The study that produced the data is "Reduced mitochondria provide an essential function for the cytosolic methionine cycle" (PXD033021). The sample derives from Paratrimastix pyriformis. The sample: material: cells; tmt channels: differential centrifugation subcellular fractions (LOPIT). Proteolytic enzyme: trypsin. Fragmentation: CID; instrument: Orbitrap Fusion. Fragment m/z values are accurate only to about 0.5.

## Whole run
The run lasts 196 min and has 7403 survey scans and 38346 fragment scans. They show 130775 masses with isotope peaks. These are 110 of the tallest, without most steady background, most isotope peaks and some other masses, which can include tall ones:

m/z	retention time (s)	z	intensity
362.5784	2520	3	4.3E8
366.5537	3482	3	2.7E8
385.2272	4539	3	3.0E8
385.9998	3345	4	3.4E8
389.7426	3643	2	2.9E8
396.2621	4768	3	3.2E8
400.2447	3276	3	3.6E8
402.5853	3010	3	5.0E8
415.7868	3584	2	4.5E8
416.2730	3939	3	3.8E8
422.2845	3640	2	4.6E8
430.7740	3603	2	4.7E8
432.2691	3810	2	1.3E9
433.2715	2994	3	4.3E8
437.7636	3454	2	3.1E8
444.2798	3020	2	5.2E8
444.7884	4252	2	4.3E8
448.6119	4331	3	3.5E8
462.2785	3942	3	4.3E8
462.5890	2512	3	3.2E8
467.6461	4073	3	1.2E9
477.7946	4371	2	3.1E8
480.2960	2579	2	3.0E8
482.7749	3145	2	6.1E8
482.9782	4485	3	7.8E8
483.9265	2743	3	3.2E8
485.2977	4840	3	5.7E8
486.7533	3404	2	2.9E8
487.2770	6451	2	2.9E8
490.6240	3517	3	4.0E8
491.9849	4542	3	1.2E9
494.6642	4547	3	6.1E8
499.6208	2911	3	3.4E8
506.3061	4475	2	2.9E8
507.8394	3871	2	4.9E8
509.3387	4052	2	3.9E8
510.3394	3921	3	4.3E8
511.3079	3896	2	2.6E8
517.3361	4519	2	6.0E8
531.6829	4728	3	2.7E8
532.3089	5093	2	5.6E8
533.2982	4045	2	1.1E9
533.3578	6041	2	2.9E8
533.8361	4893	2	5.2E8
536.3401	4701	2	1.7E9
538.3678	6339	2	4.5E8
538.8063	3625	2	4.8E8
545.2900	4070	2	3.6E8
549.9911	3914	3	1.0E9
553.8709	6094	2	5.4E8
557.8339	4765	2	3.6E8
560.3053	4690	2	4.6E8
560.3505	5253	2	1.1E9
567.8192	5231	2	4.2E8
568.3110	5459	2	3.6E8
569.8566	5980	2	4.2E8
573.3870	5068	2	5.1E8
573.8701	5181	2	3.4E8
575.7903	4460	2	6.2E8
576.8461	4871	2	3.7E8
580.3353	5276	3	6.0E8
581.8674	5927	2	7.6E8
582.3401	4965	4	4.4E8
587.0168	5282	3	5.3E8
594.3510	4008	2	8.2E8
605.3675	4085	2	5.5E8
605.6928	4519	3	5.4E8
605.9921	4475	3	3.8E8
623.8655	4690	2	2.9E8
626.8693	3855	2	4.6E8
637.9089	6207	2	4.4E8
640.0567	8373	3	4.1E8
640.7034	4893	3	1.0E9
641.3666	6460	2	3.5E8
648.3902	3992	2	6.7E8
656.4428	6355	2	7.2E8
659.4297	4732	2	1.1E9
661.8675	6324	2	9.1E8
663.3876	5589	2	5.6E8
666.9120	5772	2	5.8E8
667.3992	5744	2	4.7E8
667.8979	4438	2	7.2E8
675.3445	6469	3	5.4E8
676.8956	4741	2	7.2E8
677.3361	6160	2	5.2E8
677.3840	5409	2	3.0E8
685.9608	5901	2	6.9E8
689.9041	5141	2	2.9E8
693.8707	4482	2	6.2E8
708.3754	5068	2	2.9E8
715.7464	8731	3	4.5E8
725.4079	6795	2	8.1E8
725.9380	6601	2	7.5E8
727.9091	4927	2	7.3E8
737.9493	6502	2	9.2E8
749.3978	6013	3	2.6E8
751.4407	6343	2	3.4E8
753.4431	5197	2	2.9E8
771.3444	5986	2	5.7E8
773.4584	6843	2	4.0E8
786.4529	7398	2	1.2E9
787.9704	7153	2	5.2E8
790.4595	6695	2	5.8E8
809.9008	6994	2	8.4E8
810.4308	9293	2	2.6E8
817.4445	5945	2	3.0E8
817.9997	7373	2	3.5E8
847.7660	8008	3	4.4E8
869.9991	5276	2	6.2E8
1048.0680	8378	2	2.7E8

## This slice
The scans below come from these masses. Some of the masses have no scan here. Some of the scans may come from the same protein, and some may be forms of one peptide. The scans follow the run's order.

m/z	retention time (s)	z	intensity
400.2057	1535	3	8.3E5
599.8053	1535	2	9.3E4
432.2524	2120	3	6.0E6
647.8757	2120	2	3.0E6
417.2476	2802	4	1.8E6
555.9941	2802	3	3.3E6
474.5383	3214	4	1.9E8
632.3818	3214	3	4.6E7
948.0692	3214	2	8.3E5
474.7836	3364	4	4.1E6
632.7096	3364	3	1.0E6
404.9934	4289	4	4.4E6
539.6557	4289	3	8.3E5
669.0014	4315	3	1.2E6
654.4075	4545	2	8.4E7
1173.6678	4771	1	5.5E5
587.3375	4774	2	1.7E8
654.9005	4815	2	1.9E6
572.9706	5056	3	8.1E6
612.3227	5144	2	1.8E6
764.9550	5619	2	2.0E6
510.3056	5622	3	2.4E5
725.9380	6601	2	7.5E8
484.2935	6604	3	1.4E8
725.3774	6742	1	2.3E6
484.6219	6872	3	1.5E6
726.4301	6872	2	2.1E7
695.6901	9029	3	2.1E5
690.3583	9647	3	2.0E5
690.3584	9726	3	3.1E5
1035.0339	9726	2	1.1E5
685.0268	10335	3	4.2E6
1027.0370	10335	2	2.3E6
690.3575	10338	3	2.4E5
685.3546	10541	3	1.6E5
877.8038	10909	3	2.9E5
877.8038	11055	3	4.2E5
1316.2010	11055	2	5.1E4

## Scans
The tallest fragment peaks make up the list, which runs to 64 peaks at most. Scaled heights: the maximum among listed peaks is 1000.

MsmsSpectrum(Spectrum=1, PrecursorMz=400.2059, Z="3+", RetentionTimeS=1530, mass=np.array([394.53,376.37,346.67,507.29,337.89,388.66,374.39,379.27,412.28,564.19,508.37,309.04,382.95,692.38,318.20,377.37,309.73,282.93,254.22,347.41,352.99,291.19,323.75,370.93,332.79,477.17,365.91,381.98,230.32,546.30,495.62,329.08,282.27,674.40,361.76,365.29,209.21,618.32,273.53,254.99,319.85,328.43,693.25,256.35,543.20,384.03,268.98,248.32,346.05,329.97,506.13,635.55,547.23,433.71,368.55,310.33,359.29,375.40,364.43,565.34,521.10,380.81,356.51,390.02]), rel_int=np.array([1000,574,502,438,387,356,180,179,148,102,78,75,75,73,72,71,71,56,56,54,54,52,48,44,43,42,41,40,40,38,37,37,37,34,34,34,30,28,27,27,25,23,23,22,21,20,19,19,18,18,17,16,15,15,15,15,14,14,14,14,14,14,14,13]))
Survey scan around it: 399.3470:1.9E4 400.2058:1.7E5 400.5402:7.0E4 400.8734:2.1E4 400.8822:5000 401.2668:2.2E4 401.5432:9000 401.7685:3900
Fragment ions: y1 +K(tmt) at 376.37 | y2 +M at 507.29 | y4^2 +SQ at 361.76 | b2 +AH at 209.21 | b4 +HM at 477.17 | b5 +S at 564.19 | b6 +Q at 692.38 | b6^2 at 346.67 | b7^2 +M at 412.28 | b6-18^2 at 337.89 | p-18^3 at 394.53 | y1+i at 377.37 | y2+i at 508.37 | b5+i at 565.34 | b6+i at 693.25
Putative IDs:
1) AHHMSQMK(tmt): 98%
Source protein: Adenosylhomocysteinase (PAPYR_7721, A0ABQ8UEP3)

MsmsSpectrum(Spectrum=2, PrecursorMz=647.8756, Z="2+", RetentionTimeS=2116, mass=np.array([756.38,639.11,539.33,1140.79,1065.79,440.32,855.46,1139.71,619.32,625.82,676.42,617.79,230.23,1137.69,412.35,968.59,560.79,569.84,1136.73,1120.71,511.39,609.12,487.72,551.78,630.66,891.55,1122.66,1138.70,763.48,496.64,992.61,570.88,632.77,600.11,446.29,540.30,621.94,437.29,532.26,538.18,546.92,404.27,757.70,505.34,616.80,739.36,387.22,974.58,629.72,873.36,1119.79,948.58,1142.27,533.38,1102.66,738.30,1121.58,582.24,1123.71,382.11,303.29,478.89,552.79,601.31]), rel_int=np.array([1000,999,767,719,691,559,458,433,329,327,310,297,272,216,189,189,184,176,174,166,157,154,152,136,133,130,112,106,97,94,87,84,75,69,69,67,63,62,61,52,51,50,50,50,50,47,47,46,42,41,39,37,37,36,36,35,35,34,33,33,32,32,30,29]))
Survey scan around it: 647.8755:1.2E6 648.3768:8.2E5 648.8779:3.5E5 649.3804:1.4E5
Fragment ions: y2 +QR at 303.29 | y3 +T at 404.27 | y4 +Q at 532.26 | y5 +S at 619.32 | y6 +H at 756.38 | y7 +V at 855.46 | y8 +L at 968.59 | b2 +(tmt)-PL at 440.32 | b3 +V at 539.33 | b4 +H at 676.42 | b5 +S at 763.48 | b6 +Q at 891.55 | b7 +T at 992.61 | b8 +Q at 1120.71 | b8^2 at 560.79 | y3-17 at 387.22 | y6-18 at 738.30 | y6-17 at 739.36 | b7-18 at 974.58 | b8-18 at 1102.66 | a2 at 412.35 | a3 at 511.39 | p-18^2 at 639.11 | b3+i at 540.30 | b8+i at 1121.58
Putative IDs:
1) (tmt)-PLVHSQTQR: 99%
Source protein: 60S ribosomal protein L13 (PAPYR_9281, A0ABQ8UEC2)

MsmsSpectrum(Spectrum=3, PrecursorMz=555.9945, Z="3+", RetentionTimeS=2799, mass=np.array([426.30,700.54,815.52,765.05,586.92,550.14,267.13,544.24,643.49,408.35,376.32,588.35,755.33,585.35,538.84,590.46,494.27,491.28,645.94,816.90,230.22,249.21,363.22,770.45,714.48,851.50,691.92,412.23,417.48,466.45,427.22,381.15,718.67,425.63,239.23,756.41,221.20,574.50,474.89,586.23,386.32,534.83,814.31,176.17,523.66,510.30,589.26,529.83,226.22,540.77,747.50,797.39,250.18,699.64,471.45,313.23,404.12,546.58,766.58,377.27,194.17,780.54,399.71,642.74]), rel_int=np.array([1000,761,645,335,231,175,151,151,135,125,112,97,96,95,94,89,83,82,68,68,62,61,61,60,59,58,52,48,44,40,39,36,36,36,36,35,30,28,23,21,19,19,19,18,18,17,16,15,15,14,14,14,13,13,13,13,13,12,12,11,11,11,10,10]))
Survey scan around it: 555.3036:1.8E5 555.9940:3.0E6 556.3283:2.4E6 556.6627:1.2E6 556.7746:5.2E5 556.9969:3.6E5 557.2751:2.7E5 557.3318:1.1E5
Fragment ions: y1 +K(tmt) at 376.32 | y2 +D at 491.28 | y3 +V at 590.46 | y5 +PQ at 815.52 | y5^2 at 408.35 | y6^2 +K(tmt) at 586.92 | y7^2 +I at 643.49 | y8^2 +N at 700.54 | y9^2 +E at 765.05 | b2 +HE at 267.13 | b3 +N at 381.15 | b4 +I at 494.27 | b5 +K(tmt) at 851.50 | b5^2 at 426.30 | b6^2 +P at 474.89 | b7^2 +Q at 538.84 | b8^2 +V at 588.35 | b9^2 +D at 645.94 | b2-18 at 249.21 | b3-18 at 363.22 | a2 at 239.23 | p-18^3 at 550.14 | y1+i at 377.27
Putative IDs:
1) HENIK(tmt)PQVDK(tmt): 99%
Source protein: Adenosylhomocysteinase (PAPYR_7721, A0ABQ8UEP3)

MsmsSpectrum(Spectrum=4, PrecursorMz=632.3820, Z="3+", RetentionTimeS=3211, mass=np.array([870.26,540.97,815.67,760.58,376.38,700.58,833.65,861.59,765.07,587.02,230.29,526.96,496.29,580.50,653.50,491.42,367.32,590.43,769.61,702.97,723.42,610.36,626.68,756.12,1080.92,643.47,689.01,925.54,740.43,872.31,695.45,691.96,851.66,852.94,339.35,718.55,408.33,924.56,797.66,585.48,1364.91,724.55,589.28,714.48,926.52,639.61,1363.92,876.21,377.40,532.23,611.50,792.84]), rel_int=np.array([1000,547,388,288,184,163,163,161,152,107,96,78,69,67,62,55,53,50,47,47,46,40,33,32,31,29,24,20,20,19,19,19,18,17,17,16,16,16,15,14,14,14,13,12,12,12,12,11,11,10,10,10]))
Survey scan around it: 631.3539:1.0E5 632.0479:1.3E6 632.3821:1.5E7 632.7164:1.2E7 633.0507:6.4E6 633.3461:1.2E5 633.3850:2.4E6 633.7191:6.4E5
Against scan 3, the neutral mass is about 229.16 Da heavier. The peaks in common include scan 3's y1, y2, y3, y5, y6^2, y7^2, y8^2 and y9^2. Shifted by that mass, divided by the ion's charge: that scan's b2 to 496.29, b3 to 610.36, b4 to 723.42, b5 to 1080.92, b5^2 to 540.97.
Fragment ions: y1 +K(tmt) at 376.38 | y2 +D at 491.42 | y3 +V at 590.43 | y5 +PQ at 815.67 | y6^2 +K(tmt) at 587.02 | y7^2 +I at 643.47 | y8^2 +N at 700.58 | y9^2 +E at 765.07 | b1 +(tmt)-H at 367.32 | b2 +E at 496.29 | b3 +N at 610.36 | b4 +I at 723.42 | b5 +K(tmt) at 1080.92 | b5^2 at 540.97 | b7^2 +PQ at 653.50 | b8^2 +V at 702.97 | b9^2 +D at 760.58 | y9-18^2 at 756.12 | b6-18^2 at 580.50 | p-18^3 at 626.68 | y1+i at 377.40 | b3+i at 611.50 | b4+i at 724.55
Putative IDs:
1) (tmt)-HENIK(tmt)PQVDK(tmt): 99%
Source protein: Adenosylhomocysteinase (PAPYR_7721, A0ABQ8UEP3)

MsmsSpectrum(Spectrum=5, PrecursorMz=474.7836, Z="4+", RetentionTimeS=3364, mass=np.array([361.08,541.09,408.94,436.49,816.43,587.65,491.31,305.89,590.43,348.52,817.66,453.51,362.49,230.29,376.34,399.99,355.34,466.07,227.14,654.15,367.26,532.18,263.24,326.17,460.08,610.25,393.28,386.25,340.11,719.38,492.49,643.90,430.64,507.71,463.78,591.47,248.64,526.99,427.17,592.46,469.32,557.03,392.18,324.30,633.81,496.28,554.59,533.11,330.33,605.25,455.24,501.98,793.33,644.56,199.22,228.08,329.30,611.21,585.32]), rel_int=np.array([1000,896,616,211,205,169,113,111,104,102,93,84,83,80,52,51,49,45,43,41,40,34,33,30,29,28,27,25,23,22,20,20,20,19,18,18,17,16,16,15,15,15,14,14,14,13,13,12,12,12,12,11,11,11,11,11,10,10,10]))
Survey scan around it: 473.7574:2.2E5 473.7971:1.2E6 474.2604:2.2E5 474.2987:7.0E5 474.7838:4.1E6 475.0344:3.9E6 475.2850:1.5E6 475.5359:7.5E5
Relative to scan 4, this peptide measures about 0.98 Da heavier. The peaks in common include that scan's b1, b3, b5^2, y1, y2 and y3.
Fragment ions: y1 +K(tmt) at 376.34 | y2 +D at 491.31 | y3 +V at 590.43 | y4 +Q(deam) at 719.38 | y5 +P at 816.43 | y5^2 at 408.94 | y6^2 +K(tmt) at 587.65 | b1 +(tmt)-H at 367.26 | b3 +EN at 610.25 | b3^2 at 305.89 | b4^2 +I at 362.49 | b5^2 +K(tmt) at 541.09 | b5^3 at 361.08 | b7^2 +PQ(deam) at 654.15 | b7^3 at 436.49 | y2+i at 492.49 | y3+i at 591.47 | b3+i at 611.21
Putative IDs:
1) (tmt)-HENIK(tmt)PQ(deam)VDK(tmt): 98%
Source protein: Adenosylhomocysteinase (PAPYR_7721, A0ABQ8UEP3)

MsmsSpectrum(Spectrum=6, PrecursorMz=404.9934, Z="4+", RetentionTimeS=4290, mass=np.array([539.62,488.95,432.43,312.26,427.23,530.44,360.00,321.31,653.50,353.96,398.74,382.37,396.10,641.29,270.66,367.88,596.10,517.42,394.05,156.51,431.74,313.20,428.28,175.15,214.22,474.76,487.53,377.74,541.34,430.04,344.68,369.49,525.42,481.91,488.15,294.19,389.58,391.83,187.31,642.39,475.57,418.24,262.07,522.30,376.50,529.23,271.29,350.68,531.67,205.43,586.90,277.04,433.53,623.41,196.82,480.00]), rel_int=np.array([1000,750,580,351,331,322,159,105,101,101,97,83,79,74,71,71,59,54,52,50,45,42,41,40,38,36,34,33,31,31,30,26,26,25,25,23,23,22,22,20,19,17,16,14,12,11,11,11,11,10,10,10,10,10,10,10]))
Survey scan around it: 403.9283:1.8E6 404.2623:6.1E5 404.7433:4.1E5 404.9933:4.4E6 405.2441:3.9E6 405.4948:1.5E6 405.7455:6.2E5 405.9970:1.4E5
Fragment ions: y1 +R at 175.15 | y2 +H at 312.26 | y3 +D at 427.23 | y4^2 +I at 270.66 | y5 +T at 641.29 | y5^2 at 321.31 | y6^2 +I at 377.74 | b3^2 +(tmt)-K(tmt)FQ(deam) at 432.43 | b4^2 +I at 488.95 | b5^2 +T at 539.62 | b6^2 +I at 596.10 | b7^2 +D at 653.50 | b5-18^2 at 530.44 | y3+i at 428.28 | y5+i at 642.39
Putative IDs:
1) (tmt)-K(tmt)FQ(deam)ITIDHR: 98%
Source protein: 60S ribosomal protein L13 (PAPYR_9281, A0ABQ8UEC2)

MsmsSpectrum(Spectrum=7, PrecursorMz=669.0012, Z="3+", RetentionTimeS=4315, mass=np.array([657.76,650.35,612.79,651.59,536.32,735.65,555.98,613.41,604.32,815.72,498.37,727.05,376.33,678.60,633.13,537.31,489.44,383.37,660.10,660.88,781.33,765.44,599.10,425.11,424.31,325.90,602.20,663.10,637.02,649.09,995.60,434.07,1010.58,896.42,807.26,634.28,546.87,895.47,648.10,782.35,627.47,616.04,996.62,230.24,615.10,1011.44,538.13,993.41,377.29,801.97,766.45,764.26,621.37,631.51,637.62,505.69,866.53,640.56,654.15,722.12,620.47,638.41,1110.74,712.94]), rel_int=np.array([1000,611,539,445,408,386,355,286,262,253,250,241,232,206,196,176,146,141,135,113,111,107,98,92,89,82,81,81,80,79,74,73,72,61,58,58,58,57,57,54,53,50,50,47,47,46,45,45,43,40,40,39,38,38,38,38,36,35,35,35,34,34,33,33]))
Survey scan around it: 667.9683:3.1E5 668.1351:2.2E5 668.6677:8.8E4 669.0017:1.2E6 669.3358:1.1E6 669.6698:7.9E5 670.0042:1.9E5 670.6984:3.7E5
Fragment ions: y1 +K(tmt) at 376.33 | y2 +C(cam) at 536.32 | y3 +N at 650.35 | y4 +M at 781.33 | y5 +N at 895.47 | y6 +D at 1010.58 | y6^2 at 505.69 | b2 +(tmt)-GH at 424.31 | b5 +LLD at 765.44 | b5^2 at 383.37 | b6 +T at 866.53 | b7 +E at 995.60 | b7^2 at 498.37 | b8^2 +D at 555.98 | b9^2 +N at 612.79 | b11^2 +MN at 735.65 | b12^2 +C(cam) at 815.72 | y6-17 at 993.41 | b7-18^2 at 489.44 | b4^2 or y3^2 at 325.90 | b10^2 or y9^2 at 678.60 | p-18^3 at 663.10 | y1+i at 377.29 | b5+i at 766.45 | b7+i at 996.62 | y6+i at 1011.44
Putative IDs:
1) (tmt)-GHLLDTEDNMNC(cam)K(tmt): 99%
Source protein: Small nuclear ribonucleoprotein Sm D3 (PAPYR_3121, A0ABQ8UPX6)

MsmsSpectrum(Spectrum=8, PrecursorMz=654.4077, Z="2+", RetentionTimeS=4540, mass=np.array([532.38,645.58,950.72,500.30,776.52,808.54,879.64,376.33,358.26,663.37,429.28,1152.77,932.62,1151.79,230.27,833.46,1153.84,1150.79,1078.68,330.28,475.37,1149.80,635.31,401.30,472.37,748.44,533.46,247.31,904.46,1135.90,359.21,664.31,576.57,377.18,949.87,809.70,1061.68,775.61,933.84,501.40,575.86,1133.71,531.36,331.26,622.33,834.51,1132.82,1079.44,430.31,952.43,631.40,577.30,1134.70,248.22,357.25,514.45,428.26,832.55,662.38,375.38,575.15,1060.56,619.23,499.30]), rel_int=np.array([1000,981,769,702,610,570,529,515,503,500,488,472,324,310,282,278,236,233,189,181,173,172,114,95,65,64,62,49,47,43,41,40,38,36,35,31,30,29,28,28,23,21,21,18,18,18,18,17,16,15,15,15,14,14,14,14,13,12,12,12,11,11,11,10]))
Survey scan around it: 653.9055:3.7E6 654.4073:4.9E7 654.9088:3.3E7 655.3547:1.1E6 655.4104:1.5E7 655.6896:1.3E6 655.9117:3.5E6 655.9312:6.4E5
Fragment ions: y1 +K(tmt) at 376.33 | y2 +V at 475.37 | y3 +G at 532.38 | y5 +YI at 808.54 | y6 +A at 879.64 | y7 +A at 950.72 | b1 +(tmt)-Q at 358.26 | b2 +A at 429.28 | b3 +A at 500.30 | b4 +Y at 663.37 | b5 +I at 776.52 | b6 +G at 833.46 | b7 +V at 932.62 | a1 at 330.28 | a2 at 401.30 | a3 at 472.37 | a4 at 635.31 | a5 at 748.44 | y1+i at 377.18 | b2+i at 430.31 | b3+i at 501.40 | y3+i at 533.46 | b4+i at 664.31 | y5+i at 809.70 | b6+i at 834.51
Putative IDs:
1) (tmt)-QAAYIGVK(tmt): 99%
Source protein: Adenosylhomocysteinase (PAPYR_7721, A0ABQ8UEP3)

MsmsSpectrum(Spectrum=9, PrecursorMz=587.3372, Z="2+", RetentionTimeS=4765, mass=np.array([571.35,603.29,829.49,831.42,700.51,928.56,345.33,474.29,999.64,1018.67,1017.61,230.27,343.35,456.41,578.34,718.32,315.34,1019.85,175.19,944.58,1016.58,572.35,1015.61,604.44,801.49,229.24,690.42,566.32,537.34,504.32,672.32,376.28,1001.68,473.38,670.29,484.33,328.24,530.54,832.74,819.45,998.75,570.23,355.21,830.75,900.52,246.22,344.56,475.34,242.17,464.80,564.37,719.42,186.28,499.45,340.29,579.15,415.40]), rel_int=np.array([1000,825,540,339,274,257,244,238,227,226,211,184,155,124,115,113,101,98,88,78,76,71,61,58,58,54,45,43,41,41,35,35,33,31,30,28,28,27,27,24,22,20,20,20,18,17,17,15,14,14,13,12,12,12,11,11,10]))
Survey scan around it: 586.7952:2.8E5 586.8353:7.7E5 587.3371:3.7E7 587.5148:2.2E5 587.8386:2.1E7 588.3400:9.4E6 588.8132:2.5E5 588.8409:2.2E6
Fragment ions: y1 +R at 175.19 | y2 +A at 246.22 | y3 +V at 345.33 | y4 +E at 474.29 | y5 +E at 603.29 | y6 +D at 718.32 | y7 +L at 831.42 | b1 +(tmt)-I at 343.35 | b2 +L at 456.41 | b3 +D at 571.35 | b4 +E at 700.51 | b5 +E at 829.49 | b6 +V at 928.56 | b7 +A at 999.64 | y3-17 at 328.24 | a1 at 315.34 | a5 at 801.49 | p-18^2 at 578.34 | y4+i at 475.34 | b3+i at 572.35 | y5+i at 604.44 | y6+i at 719.42
Putative IDs:
1) (tmt)-ILDEEVAR: 99%
Source protein: Adenosylhomocysteinase (PAPYR_7721, A0ABQ8UEP3)

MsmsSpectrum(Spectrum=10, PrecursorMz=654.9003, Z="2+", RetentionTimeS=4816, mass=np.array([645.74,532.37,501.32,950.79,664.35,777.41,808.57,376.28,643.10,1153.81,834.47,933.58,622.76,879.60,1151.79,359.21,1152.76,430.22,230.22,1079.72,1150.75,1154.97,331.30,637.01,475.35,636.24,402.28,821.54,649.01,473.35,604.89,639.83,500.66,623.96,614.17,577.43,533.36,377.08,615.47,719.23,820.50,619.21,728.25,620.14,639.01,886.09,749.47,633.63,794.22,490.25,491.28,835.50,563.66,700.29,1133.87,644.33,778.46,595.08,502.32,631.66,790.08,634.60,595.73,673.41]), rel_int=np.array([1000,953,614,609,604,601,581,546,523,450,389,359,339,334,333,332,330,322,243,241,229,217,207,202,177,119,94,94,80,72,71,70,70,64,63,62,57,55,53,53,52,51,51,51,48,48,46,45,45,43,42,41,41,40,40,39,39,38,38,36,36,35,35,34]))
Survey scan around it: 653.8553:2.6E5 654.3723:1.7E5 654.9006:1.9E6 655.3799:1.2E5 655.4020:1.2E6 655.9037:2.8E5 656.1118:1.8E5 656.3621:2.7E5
Relative to scan 8, this peptide measures about 0.99 Da heavier. Shared peaks include that scan's y1, y2, y3, y5, y6 and y7.
Fragment ions: y1 +K(tmt) at 376.28 | y2 +V at 475.35 | y3 +G at 532.37 | y5 +YI at 808.57 | y6 +A at 879.60 | y7 +A at 950.79 | b1 +(tmt)-Q(deam) at 359.21 | b2 +A at 430.22 | b3 +A at 501.32 | b4 +Y at 664.35 | b5 +I at 777.41 | b6 +G at 834.47 | b7 +V at 933.58 | a1 at 331.30 | a2 at 402.28 | a3 at 473.35 | a5 at 749.47 | p-18^2 at 645.74 | y1+i at 377.08 | b3+i at 502.32 | y3+i at 533.36 | b5+i at 778.46 | b6+i at 835.50
Putative IDs:
1) (tmt)-Q(deam)AAYIGVK(tmt): 99%
Source protein: Adenosylhomocysteinase (PAPYR_7721, A0ABQ8UEP3)

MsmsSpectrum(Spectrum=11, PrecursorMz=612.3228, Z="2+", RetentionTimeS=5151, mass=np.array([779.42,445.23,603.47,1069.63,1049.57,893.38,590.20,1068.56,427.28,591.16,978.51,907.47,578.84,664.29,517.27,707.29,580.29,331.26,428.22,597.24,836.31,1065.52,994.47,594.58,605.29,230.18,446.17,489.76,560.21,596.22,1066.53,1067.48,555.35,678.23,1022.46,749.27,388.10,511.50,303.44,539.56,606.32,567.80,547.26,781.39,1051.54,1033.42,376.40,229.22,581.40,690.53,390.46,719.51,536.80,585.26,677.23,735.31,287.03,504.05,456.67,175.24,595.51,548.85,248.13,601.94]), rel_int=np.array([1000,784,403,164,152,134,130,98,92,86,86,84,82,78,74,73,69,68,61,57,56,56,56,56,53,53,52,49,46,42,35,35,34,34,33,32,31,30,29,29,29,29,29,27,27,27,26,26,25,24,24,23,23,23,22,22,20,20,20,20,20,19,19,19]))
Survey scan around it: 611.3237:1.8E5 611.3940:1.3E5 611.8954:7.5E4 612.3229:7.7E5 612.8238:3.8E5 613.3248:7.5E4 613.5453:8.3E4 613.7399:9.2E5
Fragment ions: y4 at 445.23 | y5 +D at 560.21 | y6 +F at 707.29 | y7 +W at 893.38 | b1 +(tmt)-T at 331.26 | b2 +W at 517.27 | b3 +F at 664.29 | b4 +D at 779.42 | b5 +Q at 907.47 | b6 +A at 978.51 | b7 +A at 1049.57 | y2-17 at 229.22 | y4-18 at 427.28 | p-18^2 at 603.47 | y4+i at 446.17
Putative IDs:
1) (tmt)-TWFDQAAR: 99%
Source protein: 60S ribosomal protein L13 (PAPYR_9281, A0ABQ8UEC2)

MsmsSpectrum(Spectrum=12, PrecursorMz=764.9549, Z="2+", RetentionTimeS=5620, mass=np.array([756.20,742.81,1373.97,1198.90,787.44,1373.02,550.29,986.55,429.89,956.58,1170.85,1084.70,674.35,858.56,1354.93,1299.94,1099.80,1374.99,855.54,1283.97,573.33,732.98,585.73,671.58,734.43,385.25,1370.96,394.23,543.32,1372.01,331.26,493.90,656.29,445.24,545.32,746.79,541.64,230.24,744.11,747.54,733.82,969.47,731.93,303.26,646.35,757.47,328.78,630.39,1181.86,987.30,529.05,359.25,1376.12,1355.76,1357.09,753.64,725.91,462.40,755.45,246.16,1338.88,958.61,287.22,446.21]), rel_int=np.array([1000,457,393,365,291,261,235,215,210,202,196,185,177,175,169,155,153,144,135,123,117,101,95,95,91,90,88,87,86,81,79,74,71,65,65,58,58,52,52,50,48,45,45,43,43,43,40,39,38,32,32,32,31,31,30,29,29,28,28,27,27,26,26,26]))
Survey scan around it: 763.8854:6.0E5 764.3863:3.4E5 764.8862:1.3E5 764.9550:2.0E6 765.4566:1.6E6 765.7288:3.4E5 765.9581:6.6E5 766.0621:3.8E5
Fragment ions: y2 +AR at 246.16 | y3 +I at 359.25 | y5 +LA at 543.32 | y6 +Q at 671.58 | y7 +A at 742.81 | y8 +L at 855.54 | y9 +T at 956.58 | y10 +Q at 1084.70 | y11 +N at 1198.90 | b1 +(tmt)-T at 331.26 | b2 +N at 445.24 | b3 +Q at 573.33 | b4 +T at 674.35 | b5 +L at 787.44 | b6 +A at 858.56 | b7 +Q at 986.55 | b8 +L at 1099.80 | b9 +A at 1170.85 | b10 +I at 1283.97 | b11 +A at 1354.93 | y11-17 at 1181.86 | b4-18 at 656.29 | b7-17 at 969.47 | a1 at 303.26 | a3 at 545.32 | a4 at 646.35 | a7 at 958.61 | p-18^2 at 756.20 | b2+i at 446.21 | b11+i at 1355.76
Putative IDs:
1) (tmt)-TNQTLAQLAIAR: 99%
Source protein: Adenosylhomocysteinase (PAPYR_7721, A0ABQ8UEP3)

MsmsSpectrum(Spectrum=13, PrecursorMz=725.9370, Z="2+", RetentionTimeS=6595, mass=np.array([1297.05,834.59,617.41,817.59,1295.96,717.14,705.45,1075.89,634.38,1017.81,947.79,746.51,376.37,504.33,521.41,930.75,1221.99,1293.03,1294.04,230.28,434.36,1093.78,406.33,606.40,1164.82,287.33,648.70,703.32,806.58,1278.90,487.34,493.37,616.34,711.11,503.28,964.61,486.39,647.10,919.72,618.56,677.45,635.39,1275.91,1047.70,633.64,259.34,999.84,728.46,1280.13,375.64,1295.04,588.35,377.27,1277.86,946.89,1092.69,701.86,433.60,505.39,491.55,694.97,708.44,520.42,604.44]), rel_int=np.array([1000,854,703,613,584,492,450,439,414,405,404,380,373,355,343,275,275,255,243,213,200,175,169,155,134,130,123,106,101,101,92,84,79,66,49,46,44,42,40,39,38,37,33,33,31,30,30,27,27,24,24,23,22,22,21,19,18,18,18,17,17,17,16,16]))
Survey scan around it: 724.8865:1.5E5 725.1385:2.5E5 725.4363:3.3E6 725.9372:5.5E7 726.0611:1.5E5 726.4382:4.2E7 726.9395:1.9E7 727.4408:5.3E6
Fragment ions: y1 +K(tmt) at 376.37 | y2 +Q at 504.33 | y3 +L at 617.41 | y4 +E at 746.51 | y5 +A at 817.59 | y6 +L at 930.75 | y7 +S at 1017.81 | y8 +F at 1164.82 | b1 +(tmt)-G at 287.33 | b2 +F at 434.36 | b3 +S at 521.41 | b4 +L at 634.38 | b5 +A at 705.45 | b6 +E at 834.59 | b7 +L at 947.79 | b8 +Q at 1075.89 | y2-18 at 486.39 | y2-17 at 487.34 | y4-18 at 728.46 | y7-18 at 999.84 | b3-18 at 503.28 | b4-18 at 616.34 | a1 at 259.34 | a2 at 406.33 | a3 at 493.37 | a4 at 606.40 | a5 at 677.45 | a6 at 806.58 | a7 at 919.72 | a8 at 1047.70 | p-18^2 at 717.14 | y1+i at 377.27 | y2+i at 505.39 | y3+i at 618.56 | b4+i at 635.39
Putative IDs:
1) (tmt)-GFSLAELQK(tmt): 99%
Source protein: 60S ribosomal protein L13 (PAPYR_9281, A0ABQ8UEC2)

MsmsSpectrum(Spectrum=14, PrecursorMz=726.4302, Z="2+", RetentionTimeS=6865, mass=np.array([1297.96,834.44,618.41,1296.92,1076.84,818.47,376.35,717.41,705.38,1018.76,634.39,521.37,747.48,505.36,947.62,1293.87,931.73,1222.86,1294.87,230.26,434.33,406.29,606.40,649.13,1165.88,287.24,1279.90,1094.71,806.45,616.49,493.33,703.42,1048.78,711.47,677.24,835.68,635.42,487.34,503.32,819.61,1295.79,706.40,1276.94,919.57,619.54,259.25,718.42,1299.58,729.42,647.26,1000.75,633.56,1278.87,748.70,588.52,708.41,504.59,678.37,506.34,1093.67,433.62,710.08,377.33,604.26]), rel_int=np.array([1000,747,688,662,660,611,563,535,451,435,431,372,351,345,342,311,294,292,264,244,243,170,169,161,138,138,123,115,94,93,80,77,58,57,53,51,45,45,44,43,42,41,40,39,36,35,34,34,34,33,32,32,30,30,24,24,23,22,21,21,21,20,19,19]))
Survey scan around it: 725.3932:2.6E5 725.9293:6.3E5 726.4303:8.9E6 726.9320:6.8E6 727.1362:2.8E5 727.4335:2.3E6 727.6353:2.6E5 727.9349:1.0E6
Against scan 13, the neutral mass is about 0.99 Da heavier. Shared peaks include that scan's b1, b2, b3, b4, b5, b6, b7 and y1.
Fragment ions: y1 +K(tmt) at 376.35 | y2 +Q(deam) at 505.36 | y3 +L at 618.41 | y4 +E at 747.48 | y5 +A at 818.47 | y6 +L at 931.73 | y7 +S at 1018.76 | y8 +F at 1165.88 | b1 +(tmt)-G at 287.24 | b2 +F at 434.33 | b3 +S at 521.37 | b4 +L at 634.39 | b5 +A at 705.38 | b6 +E at 834.44 | b7 +L at 947.62 | b8 +Q(deam) at 1076.84 | y2-18 at 487.34 | y4-18 at 729.42 | y7-18 at 1000.75 | b3-18 at 503.32 | b4-18 at 616.49 | a1 at 259.25 | a2 at 406.29 | a3 at 493.33 | a4 at 606.40 | a6 at 806.45 | a7 at 919.57 | p-18^2 at 717.41 | y1+i at 377.33 | y2+i at 506.34 | y3+i at 619.54 | b4+i at 635.42 | b5+i at 706.40 | y5+i at 819.61
Putative IDs:
1) (tmt)-GFSLAELQ(deam)K(tmt): 99%
Source protein: 60S ribosomal protein L13 (PAPYR_9281, A0ABQ8UEC2)

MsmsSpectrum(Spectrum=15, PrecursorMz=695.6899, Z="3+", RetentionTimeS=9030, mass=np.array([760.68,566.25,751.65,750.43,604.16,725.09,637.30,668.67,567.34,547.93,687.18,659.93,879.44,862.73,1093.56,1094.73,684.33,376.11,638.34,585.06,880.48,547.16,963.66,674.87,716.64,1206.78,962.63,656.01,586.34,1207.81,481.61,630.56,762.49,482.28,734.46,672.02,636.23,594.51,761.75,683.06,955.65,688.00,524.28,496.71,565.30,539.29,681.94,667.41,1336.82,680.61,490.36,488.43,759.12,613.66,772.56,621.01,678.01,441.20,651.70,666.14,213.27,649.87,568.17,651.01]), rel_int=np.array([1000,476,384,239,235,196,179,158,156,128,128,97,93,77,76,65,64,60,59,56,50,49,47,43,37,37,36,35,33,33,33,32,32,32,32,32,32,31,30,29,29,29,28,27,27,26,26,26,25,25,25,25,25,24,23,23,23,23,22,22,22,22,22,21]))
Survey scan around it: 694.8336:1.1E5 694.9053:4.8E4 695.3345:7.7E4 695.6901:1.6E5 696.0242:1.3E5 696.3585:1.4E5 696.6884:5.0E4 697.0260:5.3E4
Fragment ions: y4 at 566.25 | y5 +A at 637.30 | y7 +QN at 879.44 | y8^2 +L at 496.71 | y11^2 +PDM at 668.67 | b2 +(tmt)-FM(ox) at 524.28 | b4 +IL at 750.43 | b6 +PD at 962.63 | b7 +M at 1093.56 | b8 +L at 1206.78 | b8^2 at 604.16 | b11^2 +QNA at 760.68 | b11-18^2 at 751.65 | y12^2 or b10^2 at 725.09 | y4+i at 567.34 | y5+i at 638.34 | y7+i at 880.48 | b7+i at 1094.73 | b8+i at 1207.81
Putative IDs:
1) (tmt)-FM(ox)ILPDMLQNAPM(ox)FR: 99%
Source protein: Small nuclear ribonucleoprotein Sm D3 (PAPYR_3121, A0ABQ8UPX6)

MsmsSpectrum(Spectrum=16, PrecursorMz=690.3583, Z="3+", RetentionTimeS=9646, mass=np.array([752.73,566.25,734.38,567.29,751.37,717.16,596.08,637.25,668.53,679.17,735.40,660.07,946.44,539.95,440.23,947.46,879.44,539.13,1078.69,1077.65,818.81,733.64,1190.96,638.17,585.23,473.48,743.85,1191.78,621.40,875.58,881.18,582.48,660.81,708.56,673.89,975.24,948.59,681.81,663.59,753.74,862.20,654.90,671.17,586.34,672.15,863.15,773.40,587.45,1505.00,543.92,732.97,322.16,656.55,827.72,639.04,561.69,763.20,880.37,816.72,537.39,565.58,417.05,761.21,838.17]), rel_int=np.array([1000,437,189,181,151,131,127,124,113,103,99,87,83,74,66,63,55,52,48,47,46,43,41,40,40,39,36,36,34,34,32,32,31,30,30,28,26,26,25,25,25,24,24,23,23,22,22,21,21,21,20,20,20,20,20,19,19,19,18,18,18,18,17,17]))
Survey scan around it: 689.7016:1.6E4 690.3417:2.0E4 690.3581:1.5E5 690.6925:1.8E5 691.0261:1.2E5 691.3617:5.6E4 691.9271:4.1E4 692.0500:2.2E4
Against scan 15, this peptide measures about 15.99 Da lighter. The peaks in common include that scan's y4, y5, y7 and y11^2. Moved by the same mass, divided by the ion's charge: that scan's b4 to 734.38, b6 to 946.44, b7 to 1077.65, b8^2 to 596.08, b11^2 to 752.73.
Fragment ions: y2 +FR at 322.16 | y4 +PM(ox) at 566.25 | y5 +A at 637.25 | y6 +N at 751.37 | y7 +Q at 879.44 | y7^2 at 440.23 | y11^2 at 668.53 | b3 +(tmt)-FMI at 621.40 | b4 +L at 734.38 | b6 +PD at 946.44 | b7 +M at 1077.65 | b8^2 +L at 596.08 | b9^2 +Q at 660.07 | b10^2 +N at 717.16 | b11^2 +A at 752.73 | y4+i at 567.29 | y5+i at 638.17 | b4+i at 735.40 | y7+i at 880.37 | b6+i at 947.46
Putative IDs:
1) (tmt)-FMILPDMLQNAPM(ox)FR: 99%
Source protein: Small nuclear ribonucleoprotein Sm D3 (PAPYR_3121, A0ABQ8UPX6)

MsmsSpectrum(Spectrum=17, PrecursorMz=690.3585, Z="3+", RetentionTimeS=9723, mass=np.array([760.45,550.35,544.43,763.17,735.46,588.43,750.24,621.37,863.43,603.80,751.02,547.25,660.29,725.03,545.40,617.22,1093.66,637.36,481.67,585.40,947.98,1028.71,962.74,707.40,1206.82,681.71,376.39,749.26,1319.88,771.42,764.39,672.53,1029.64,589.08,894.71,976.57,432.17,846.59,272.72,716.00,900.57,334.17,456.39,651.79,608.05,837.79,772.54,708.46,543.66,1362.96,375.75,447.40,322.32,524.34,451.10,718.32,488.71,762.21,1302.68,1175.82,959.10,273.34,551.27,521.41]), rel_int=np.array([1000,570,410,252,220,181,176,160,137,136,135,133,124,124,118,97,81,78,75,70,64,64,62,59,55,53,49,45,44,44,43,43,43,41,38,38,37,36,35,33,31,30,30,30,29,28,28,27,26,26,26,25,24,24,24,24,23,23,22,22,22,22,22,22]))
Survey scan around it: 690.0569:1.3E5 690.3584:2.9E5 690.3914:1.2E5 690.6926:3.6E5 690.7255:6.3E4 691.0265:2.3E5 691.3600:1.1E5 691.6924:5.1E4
Compared with scan 15, this peptide measures about 15.99 Da lighter. The peaks in common include scan 15's b2, b7, b8, b8^2 and b11^2. Shifted by that mass, divided by the ion's charge: scan 15's y4 to 550.35, y5 to 621.37, y7 to 863.43, y11^2 to 660.29.
Fragment ions: y2 +FR at 322.32 | y4 +PM at 550.35 | y5 +A at 621.37 | y6 +N at 735.46 | y7 +Q at 863.43 | y8 +L at 976.57 | y11^2 +PDM at 660.29 | b2 +(tmt)-FM(ox) at 524.34 | b3 +I at 637.36 | b7 at 1093.66 | b7^2 at 547.25 | b8 +L at 1206.82 | b8^2 at 603.80 | b10^2 +QN at 725.03 | b11^2 +A at 760.45 | y11-17 at 1302.68 | b10-18^2 at 716.00 | y4+i at 551.27
Putative IDs:
1) (tmt)-FM(ox)ILPDMLQNAPMFR: 99%
Source protein: Small nuclear ribonucleoprotein Sm D3 (PAPYR_3121, A0ABQ8UPX6)

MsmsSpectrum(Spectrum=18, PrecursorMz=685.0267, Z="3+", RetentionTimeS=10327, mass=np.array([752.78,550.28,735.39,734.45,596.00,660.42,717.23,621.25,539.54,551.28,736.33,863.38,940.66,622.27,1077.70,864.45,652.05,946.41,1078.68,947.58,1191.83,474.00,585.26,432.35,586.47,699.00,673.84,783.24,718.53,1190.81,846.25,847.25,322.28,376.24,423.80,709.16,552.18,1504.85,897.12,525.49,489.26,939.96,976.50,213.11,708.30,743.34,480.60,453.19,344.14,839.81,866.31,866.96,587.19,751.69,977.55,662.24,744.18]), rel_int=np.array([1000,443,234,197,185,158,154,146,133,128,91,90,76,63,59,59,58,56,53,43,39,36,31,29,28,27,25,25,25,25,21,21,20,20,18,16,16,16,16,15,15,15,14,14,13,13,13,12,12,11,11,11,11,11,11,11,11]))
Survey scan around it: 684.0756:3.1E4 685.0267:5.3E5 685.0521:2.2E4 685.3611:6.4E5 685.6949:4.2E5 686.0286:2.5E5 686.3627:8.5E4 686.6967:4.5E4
Compared with scan 16, this peptide measures about 15.99 Da lighter. Shared peaks include scan 16's b4, b6, b7, b8^2, b11^2 and y2. Shifted by that mass, divided by the ion's charge: scan 16's y4 to 550.28, y5 to 621.25, y6 to 735.39, y7 to 863.38, y7^2 to 432.35.
Fragment ions: y2 +FR at 322.28 | y3 +M at 453.19 | y4 +P at 550.28 | y5 +A at 621.25 | y6 +N at 735.39 | y7 +Q at 863.38 | y7^2 at 432.35 | y8 +L at 976.50 | y11^2 +PDM at 660.42 | b4 at 734.45 | b6 +PD at 946.41 | b7 +M at 1077.70 | b7^2 at 539.54 | b8 +L at 1190.81 | b8^2 at 596.00 | b11^2 +QNA at 752.78 | y12^2 or b10^2 at 717.23 | y4+i at 551.28 | y5+i at 622.27 | y6+i at 736.33 | y7+i at 864.45 | b6+i at 947.58 | y8+i at 977.55
Putative IDs:
1) (tmt)-FMILPDMLQNAPMFR: 99%
Source protein: Small nuclear ribonucleoprotein Sm D3 (PAPYR_3121, A0ABQ8UPX6)

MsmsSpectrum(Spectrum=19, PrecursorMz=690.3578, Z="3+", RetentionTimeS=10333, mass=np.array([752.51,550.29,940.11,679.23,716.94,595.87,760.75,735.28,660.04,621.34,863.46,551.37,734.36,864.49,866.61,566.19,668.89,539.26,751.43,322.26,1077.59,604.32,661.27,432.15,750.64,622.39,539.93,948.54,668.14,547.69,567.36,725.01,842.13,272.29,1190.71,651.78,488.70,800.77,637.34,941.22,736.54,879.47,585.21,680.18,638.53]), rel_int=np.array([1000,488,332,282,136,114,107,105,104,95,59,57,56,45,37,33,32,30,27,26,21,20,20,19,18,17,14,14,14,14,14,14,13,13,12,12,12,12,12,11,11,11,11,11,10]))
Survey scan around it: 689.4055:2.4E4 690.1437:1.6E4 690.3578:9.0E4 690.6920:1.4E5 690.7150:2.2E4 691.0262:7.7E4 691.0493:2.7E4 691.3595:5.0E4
The same precursor as scan 16, but 11 min later. The peaks in common include that scan's b7, b8^2, b9^2, b10^2, b11^2, y2, y4 and y6.
Fragment ions: y2 +FR at 322.26 | y4 +PM(ox) at 566.19 | y6 +NA at 751.43 | b3 +(tmt)-FMI at 621.34 | b7 at 1077.59 | b7^2 at 539.26 | b8^2 +L at 595.87 | b9^2 +Q at 660.04 | b10^2 +N at 716.94 | b11^2 +A at 752.51 | y4+i at 567.36 | b3+i at 622.39
Putative IDs:
1) (tmt)-FMILPDMLQNAPM(ox)FR: 90%
Source protein: Small nuclear ribonucleoprotein Sm D3 (PAPYR_3121, A0ABQ8UPX6)

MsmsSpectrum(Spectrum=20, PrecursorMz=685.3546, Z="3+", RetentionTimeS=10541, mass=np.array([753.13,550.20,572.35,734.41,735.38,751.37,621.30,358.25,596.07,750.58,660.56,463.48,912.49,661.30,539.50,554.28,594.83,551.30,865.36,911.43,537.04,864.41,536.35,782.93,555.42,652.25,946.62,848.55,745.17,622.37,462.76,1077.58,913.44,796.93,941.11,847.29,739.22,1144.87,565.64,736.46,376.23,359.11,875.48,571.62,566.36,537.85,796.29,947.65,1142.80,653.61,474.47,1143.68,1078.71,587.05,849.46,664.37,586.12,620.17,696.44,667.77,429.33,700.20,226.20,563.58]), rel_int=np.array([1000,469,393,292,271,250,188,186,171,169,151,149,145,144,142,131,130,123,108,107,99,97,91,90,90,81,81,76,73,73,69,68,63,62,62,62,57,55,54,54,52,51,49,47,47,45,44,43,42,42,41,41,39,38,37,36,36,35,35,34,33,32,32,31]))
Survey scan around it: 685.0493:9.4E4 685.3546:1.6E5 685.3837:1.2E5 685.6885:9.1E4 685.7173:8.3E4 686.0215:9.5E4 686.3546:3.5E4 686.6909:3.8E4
Compared with scan 18, this peptide measures about 0.98 Da heavier. Shared peaks include that scan's b4, b6, b7, b7^2, b8^2, b11^2, y4 and y6.
Fragment ions: y4 at 550.20 | y6 +NA at 735.38 | y7 +Q(deam) at 864.41 | y11^2 at 661.30 | b4 at 734.41 | b6 +PD at 946.62 | b7 +M at 1077.58 | b7^2 at 539.50 | b8^2 +L at 596.07 | b9^2 +Q(deam) at 660.56 | b11^2 +NA at 753.13 | y5 or b3 at 621.30 | y4+i at 551.30 | y6+i at 736.46 | b6+i at 947.65 | b7+i at 1078.71
Putative IDs:
1) (tmt)-FMILPDMLQ(deam)NAPMFR: 55%
2) (tmt)-FMILPDMLQN(deam)APMFR: 35%
These differ only in where the modification sits.
Source protein: Small nuclear ribonucleoprotein Sm D3 (PAPYR_3121, A0ABQ8UPX6)

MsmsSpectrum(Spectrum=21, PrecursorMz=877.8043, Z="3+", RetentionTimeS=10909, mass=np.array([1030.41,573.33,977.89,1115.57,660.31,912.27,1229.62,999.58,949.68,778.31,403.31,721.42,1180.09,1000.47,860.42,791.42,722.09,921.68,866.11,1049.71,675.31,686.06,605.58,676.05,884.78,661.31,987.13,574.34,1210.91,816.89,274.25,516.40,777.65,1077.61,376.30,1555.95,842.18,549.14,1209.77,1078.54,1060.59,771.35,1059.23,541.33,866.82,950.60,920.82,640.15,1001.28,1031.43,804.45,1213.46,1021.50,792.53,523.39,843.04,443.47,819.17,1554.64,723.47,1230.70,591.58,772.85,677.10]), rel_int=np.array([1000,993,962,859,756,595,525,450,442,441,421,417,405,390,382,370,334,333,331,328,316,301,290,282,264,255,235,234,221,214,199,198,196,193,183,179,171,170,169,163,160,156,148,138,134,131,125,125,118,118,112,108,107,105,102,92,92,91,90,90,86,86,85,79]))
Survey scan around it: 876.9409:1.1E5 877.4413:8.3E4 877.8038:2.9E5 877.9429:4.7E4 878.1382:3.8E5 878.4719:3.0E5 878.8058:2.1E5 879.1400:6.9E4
Fragment ions: y2 +VR at 274.25 | y3 +E at 403.31 | y4 +L at 516.40 | y5 +G at 573.33 | y6 +S at 660.31 | y7 +M at 791.42 | y9 +AS at 949.68 | y15^2 at 816.89 | b3 +(tmt)-VIV at 541.33 | b5 +TE at 771.35 | b6 +I at 884.78 | b7 +D at 999.58 | b9 +PI at 1209.77 | b9^2 at 605.58 | b12^2 +C(cam)AL at 777.65 | b13^2 +Q(deam) at 842.18 | b15^2 +AS at 920.82 | b17^2 +MS at 1030.41 | b19^2 +GL at 1115.57 | b20^2 +E at 1180.09 | b21^2 +V at 1229.62 | y10-18 at 1060.59 | b3-18 at 523.39 | b15-18^2 at 912.27 | b18-18^2 at 1049.71 | y5+i at 574.34 | y6+i at 661.31 | y7+i at 792.53 | y9+i at 950.60
Putative IDs:
1) (tmt)-VIVTEIDPIC(cam)ALQ(deam)ASMSGLEVR: 40%
Source protein: Adenosylhomocysteinase (PAPYR_7721, A0ABQ8UEP3), if the peptide is right

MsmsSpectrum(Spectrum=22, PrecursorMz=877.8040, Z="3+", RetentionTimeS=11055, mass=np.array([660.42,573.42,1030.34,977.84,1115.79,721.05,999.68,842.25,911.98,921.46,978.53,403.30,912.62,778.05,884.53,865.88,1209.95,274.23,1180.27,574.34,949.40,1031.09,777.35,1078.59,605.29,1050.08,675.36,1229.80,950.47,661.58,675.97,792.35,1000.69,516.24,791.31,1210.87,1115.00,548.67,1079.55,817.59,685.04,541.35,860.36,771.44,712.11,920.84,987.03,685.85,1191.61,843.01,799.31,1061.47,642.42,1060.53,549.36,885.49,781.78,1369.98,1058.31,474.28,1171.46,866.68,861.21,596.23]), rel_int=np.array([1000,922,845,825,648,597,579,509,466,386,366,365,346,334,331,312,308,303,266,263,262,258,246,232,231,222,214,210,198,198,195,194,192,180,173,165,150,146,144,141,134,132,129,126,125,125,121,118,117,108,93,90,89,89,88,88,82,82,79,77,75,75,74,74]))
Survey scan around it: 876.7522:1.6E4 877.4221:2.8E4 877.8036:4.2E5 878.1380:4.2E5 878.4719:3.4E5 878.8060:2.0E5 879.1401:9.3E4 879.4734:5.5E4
Fragment ions: y2 +VR at 274.23 | y3 +E at 403.30 | y4 +L at 516.24 | y5 +G at 573.42 | y6 +S at 660.42 | y9 +ASM at 949.40 | y10 +Q(deam) at 1078.59 | y11 +L at 1191.61 | y11^2 at 596.23 | b3 +(tmt)-VIV at 541.35 | b5 +TE at 771.44 | b6 +I at 884.53 | b7 +D at 999.68 | b11^2 at 721.05 | b13^2 +LQ(deam) at 842.25 | b15^2 +AS at 921.46 | b17^2 +MS at 1030.34 | b19^2 +GL at 1115.00 | y10-18 at 1060.53 | y10-17 at 1061.47 | b15-18^2 at 911.98 | b16-18^2 at 977.84 | b4 or y6-18 at 642.42 | y13^2 or b11-18^2 at 712.11 | y5+i at 574.34 | y6+i at 661.58 | b6+i at 885.49 | y9+i at 950.47 | b7+i at 1000.69 | y10+i at 1079.55
Putative IDs:
1) (tmt)-VIVTEIDPIC(cam)ALQ(deam)ASMSGLEVR: 98%
Source protein: Adenosylhomocysteinase (PAPYR_7721, A0ABQ8UEP3)

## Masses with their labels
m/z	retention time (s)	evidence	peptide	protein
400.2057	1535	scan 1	AHHMSQMK(tmt)	Adenosylhomocysteinase (A0ABQ8UEP3)
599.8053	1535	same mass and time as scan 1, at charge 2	AHHMSQMK(tmt)	Adenosylhomocysteinase (A0ABQ8UEP3)
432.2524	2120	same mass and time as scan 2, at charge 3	(tmt)-PLVHSQTQR	60S ribosomal protein L13 (A0ABQ8UEC2)
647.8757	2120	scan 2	(tmt)-PLVHSQTQR	60S ribosomal protein L13 (A0ABQ8UEC2)
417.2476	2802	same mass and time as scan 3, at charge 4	HENIK(tmt)PQVDK(tmt)	Adenosylhomocysteinase (A0ABQ8UEP3)
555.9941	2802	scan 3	HENIK(tmt)PQVDK(tmt)	Adenosylhomocysteinase (A0ABQ8UEP3)
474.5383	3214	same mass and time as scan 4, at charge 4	(tmt)-HENIK(tmt)PQVDK(tmt)	Adenosylhomocysteinase (A0ABQ8UEP3)
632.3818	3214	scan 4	(tmt)-HENIK(tmt)PQVDK(tmt)	Adenosylhomocysteinase (A0ABQ8UEP3)
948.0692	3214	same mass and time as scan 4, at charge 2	(tmt)-HENIK(tmt)PQVDK(tmt)	Adenosylhomocysteinase (A0ABQ8UEP3)
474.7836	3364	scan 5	(tmt)-HENIK(tmt)PQ(deam)VDK(tmt)	Adenosylhomocysteinase (A0ABQ8UEP3)
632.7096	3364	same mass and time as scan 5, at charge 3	(tmt)-HENIK(tmt)PQ(deam)VDK(tmt)	Adenosylhomocysteinase (A0ABQ8UEP3)
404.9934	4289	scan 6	(tmt)-K(tmt)FQ(deam)ITIDHR	60S ribosomal protein L13 (A0ABQ8UEC2)
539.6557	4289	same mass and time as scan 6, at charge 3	(tmt)-K(tmt)FQ(deam)ITIDHR	60S ribosomal protein L13 (A0ABQ8UEC2)
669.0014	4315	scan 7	(tmt)-GHLLDTEDNMNC(cam)K(tmt)	Small nuclear ribonucleoprotein Sm D3 (A0ABQ8UPX6)
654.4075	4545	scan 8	(tmt)-QAAYIGVK(tmt)	Adenosylhomocysteinase (A0ABQ8UEP3)
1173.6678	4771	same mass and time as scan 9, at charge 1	(tmt)-ILDEEVAR	Adenosylhomocysteinase (A0ABQ8UEP3)
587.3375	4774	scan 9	(tmt)-ILDEEVAR	Adenosylhomocysteinase (A0ABQ8UEP3)
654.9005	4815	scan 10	(tmt)-Q(deam)AAYIGVK(tmt)	Adenosylhomocysteinase (A0ABQ8UEP3)
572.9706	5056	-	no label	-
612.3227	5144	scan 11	(tmt)-TWFDQAAR	60S ribosomal protein L13 (A0ABQ8UEC2)
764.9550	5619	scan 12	(tmt)-TNQTLAQLAIAR	Adenosylhomocysteinase (A0ABQ8UEP3)
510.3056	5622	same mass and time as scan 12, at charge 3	(tmt)-TNQTLAQLAIAR	Adenosylhomocysteinase (A0ABQ8UEP3)
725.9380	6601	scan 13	(tmt)-GFSLAELQK(tmt)	60S ribosomal protein L13 (A0ABQ8UEC2)
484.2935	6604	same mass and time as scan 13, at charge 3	(tmt)-GFSLAELQK(tmt)	60S ribosomal protein L13 (A0ABQ8UEC2)
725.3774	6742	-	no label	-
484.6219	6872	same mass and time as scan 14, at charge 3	(tmt)-GFSLAELQ(deam)K(tmt)	60S ribosomal protein L13 (A0ABQ8UEC2)
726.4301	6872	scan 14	(tmt)-GFSLAELQ(deam)K(tmt)	60S ribosomal protein L13 (A0ABQ8UEC2)
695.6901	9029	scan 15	(tmt)-FM(ox)ILPDMLQNAPM(ox)FR	Small nuclear ribonucleoprotein Sm D3 (A0ABQ8UPX6)
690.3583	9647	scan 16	(tmt)-FMILPDMLQNAPM(ox)FR	Small nuclear ribonucleoprotein Sm D3 (A0ABQ8UPX6)
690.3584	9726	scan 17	(tmt)-FM(ox)ILPDMLQNAPMFR	Small nuclear ribonucleoprotein Sm D3 (A0ABQ8UPX6)
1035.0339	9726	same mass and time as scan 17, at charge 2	(tmt)-FM(ox)ILPDMLQNAPMFR	Small nuclear ribonucleoprotein Sm D3 (A0ABQ8UPX6)
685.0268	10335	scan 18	(tmt)-FMILPDMLQNAPMFR	Small nuclear ribonucleoprotein Sm D3 (A0ABQ8UPX6)
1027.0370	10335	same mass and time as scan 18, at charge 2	(tmt)-FMILPDMLQNAPMFR	Small nuclear ribonucleoprotein Sm D3 (A0ABQ8UPX6)
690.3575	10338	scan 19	(tmt)-FMILPDMLQNAPM(ox)FR	Small nuclear ribonucleoprotein Sm D3 (A0ABQ8UPX6)
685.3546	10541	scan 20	(tmt)-FMILPDMLQ(deam)NAPMFR (site uncertain)	Small nuclear ribonucleoprotein Sm D3 (A0ABQ8UPX6)
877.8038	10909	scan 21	(tmt)-VIVTEIDPIC(cam)ALQ(deam)ASMSGLEVR (only a guess)	Adenosylhomocysteinase (A0ABQ8UEP3), if the peptide is right
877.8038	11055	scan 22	(tmt)-VIVTEIDPIC(cam)ALQ(deam)ASMSGLEVR	Adenosylhomocysteinase (A0ABQ8UEP3)
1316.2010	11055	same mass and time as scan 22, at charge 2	(tmt)-VIVTEIDPIC(cam)ALQ(deam)ASMSGLEVR	Adenosylhomocysteinase (A0ABQ8UEP3)

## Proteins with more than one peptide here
- Scans 1, 3, 4, 5, 8, 9, 10, 12 and 22: 6 peptides of Adenosylhomocysteinase (PAPYR_7721, A0ABQ8UEP3). These scans cover residues 273-294, 318-325, 353-362, 398-409, 423-430 and 447-454 of its 466 residues. Scan 21 may belong here too.
- Scans 2, 6, 11, 13 and 14: 4 peptides of 60S ribosomal protein L13 (PAPYR_9281, A0ABQ8UEC2). These scans cover residues 23-30, 56-64, 74-82 and 92-100 of its 150 residues.
- Scans 7, 15, 16, 17, 18, 19 and 20: 2 peptides of Small nuclear ribonucleoprotein Sm D3 (PAPYR_3121, A0ABQ8UPX6). These scans cover residues 30-42 and 70-84 of its 128 residues.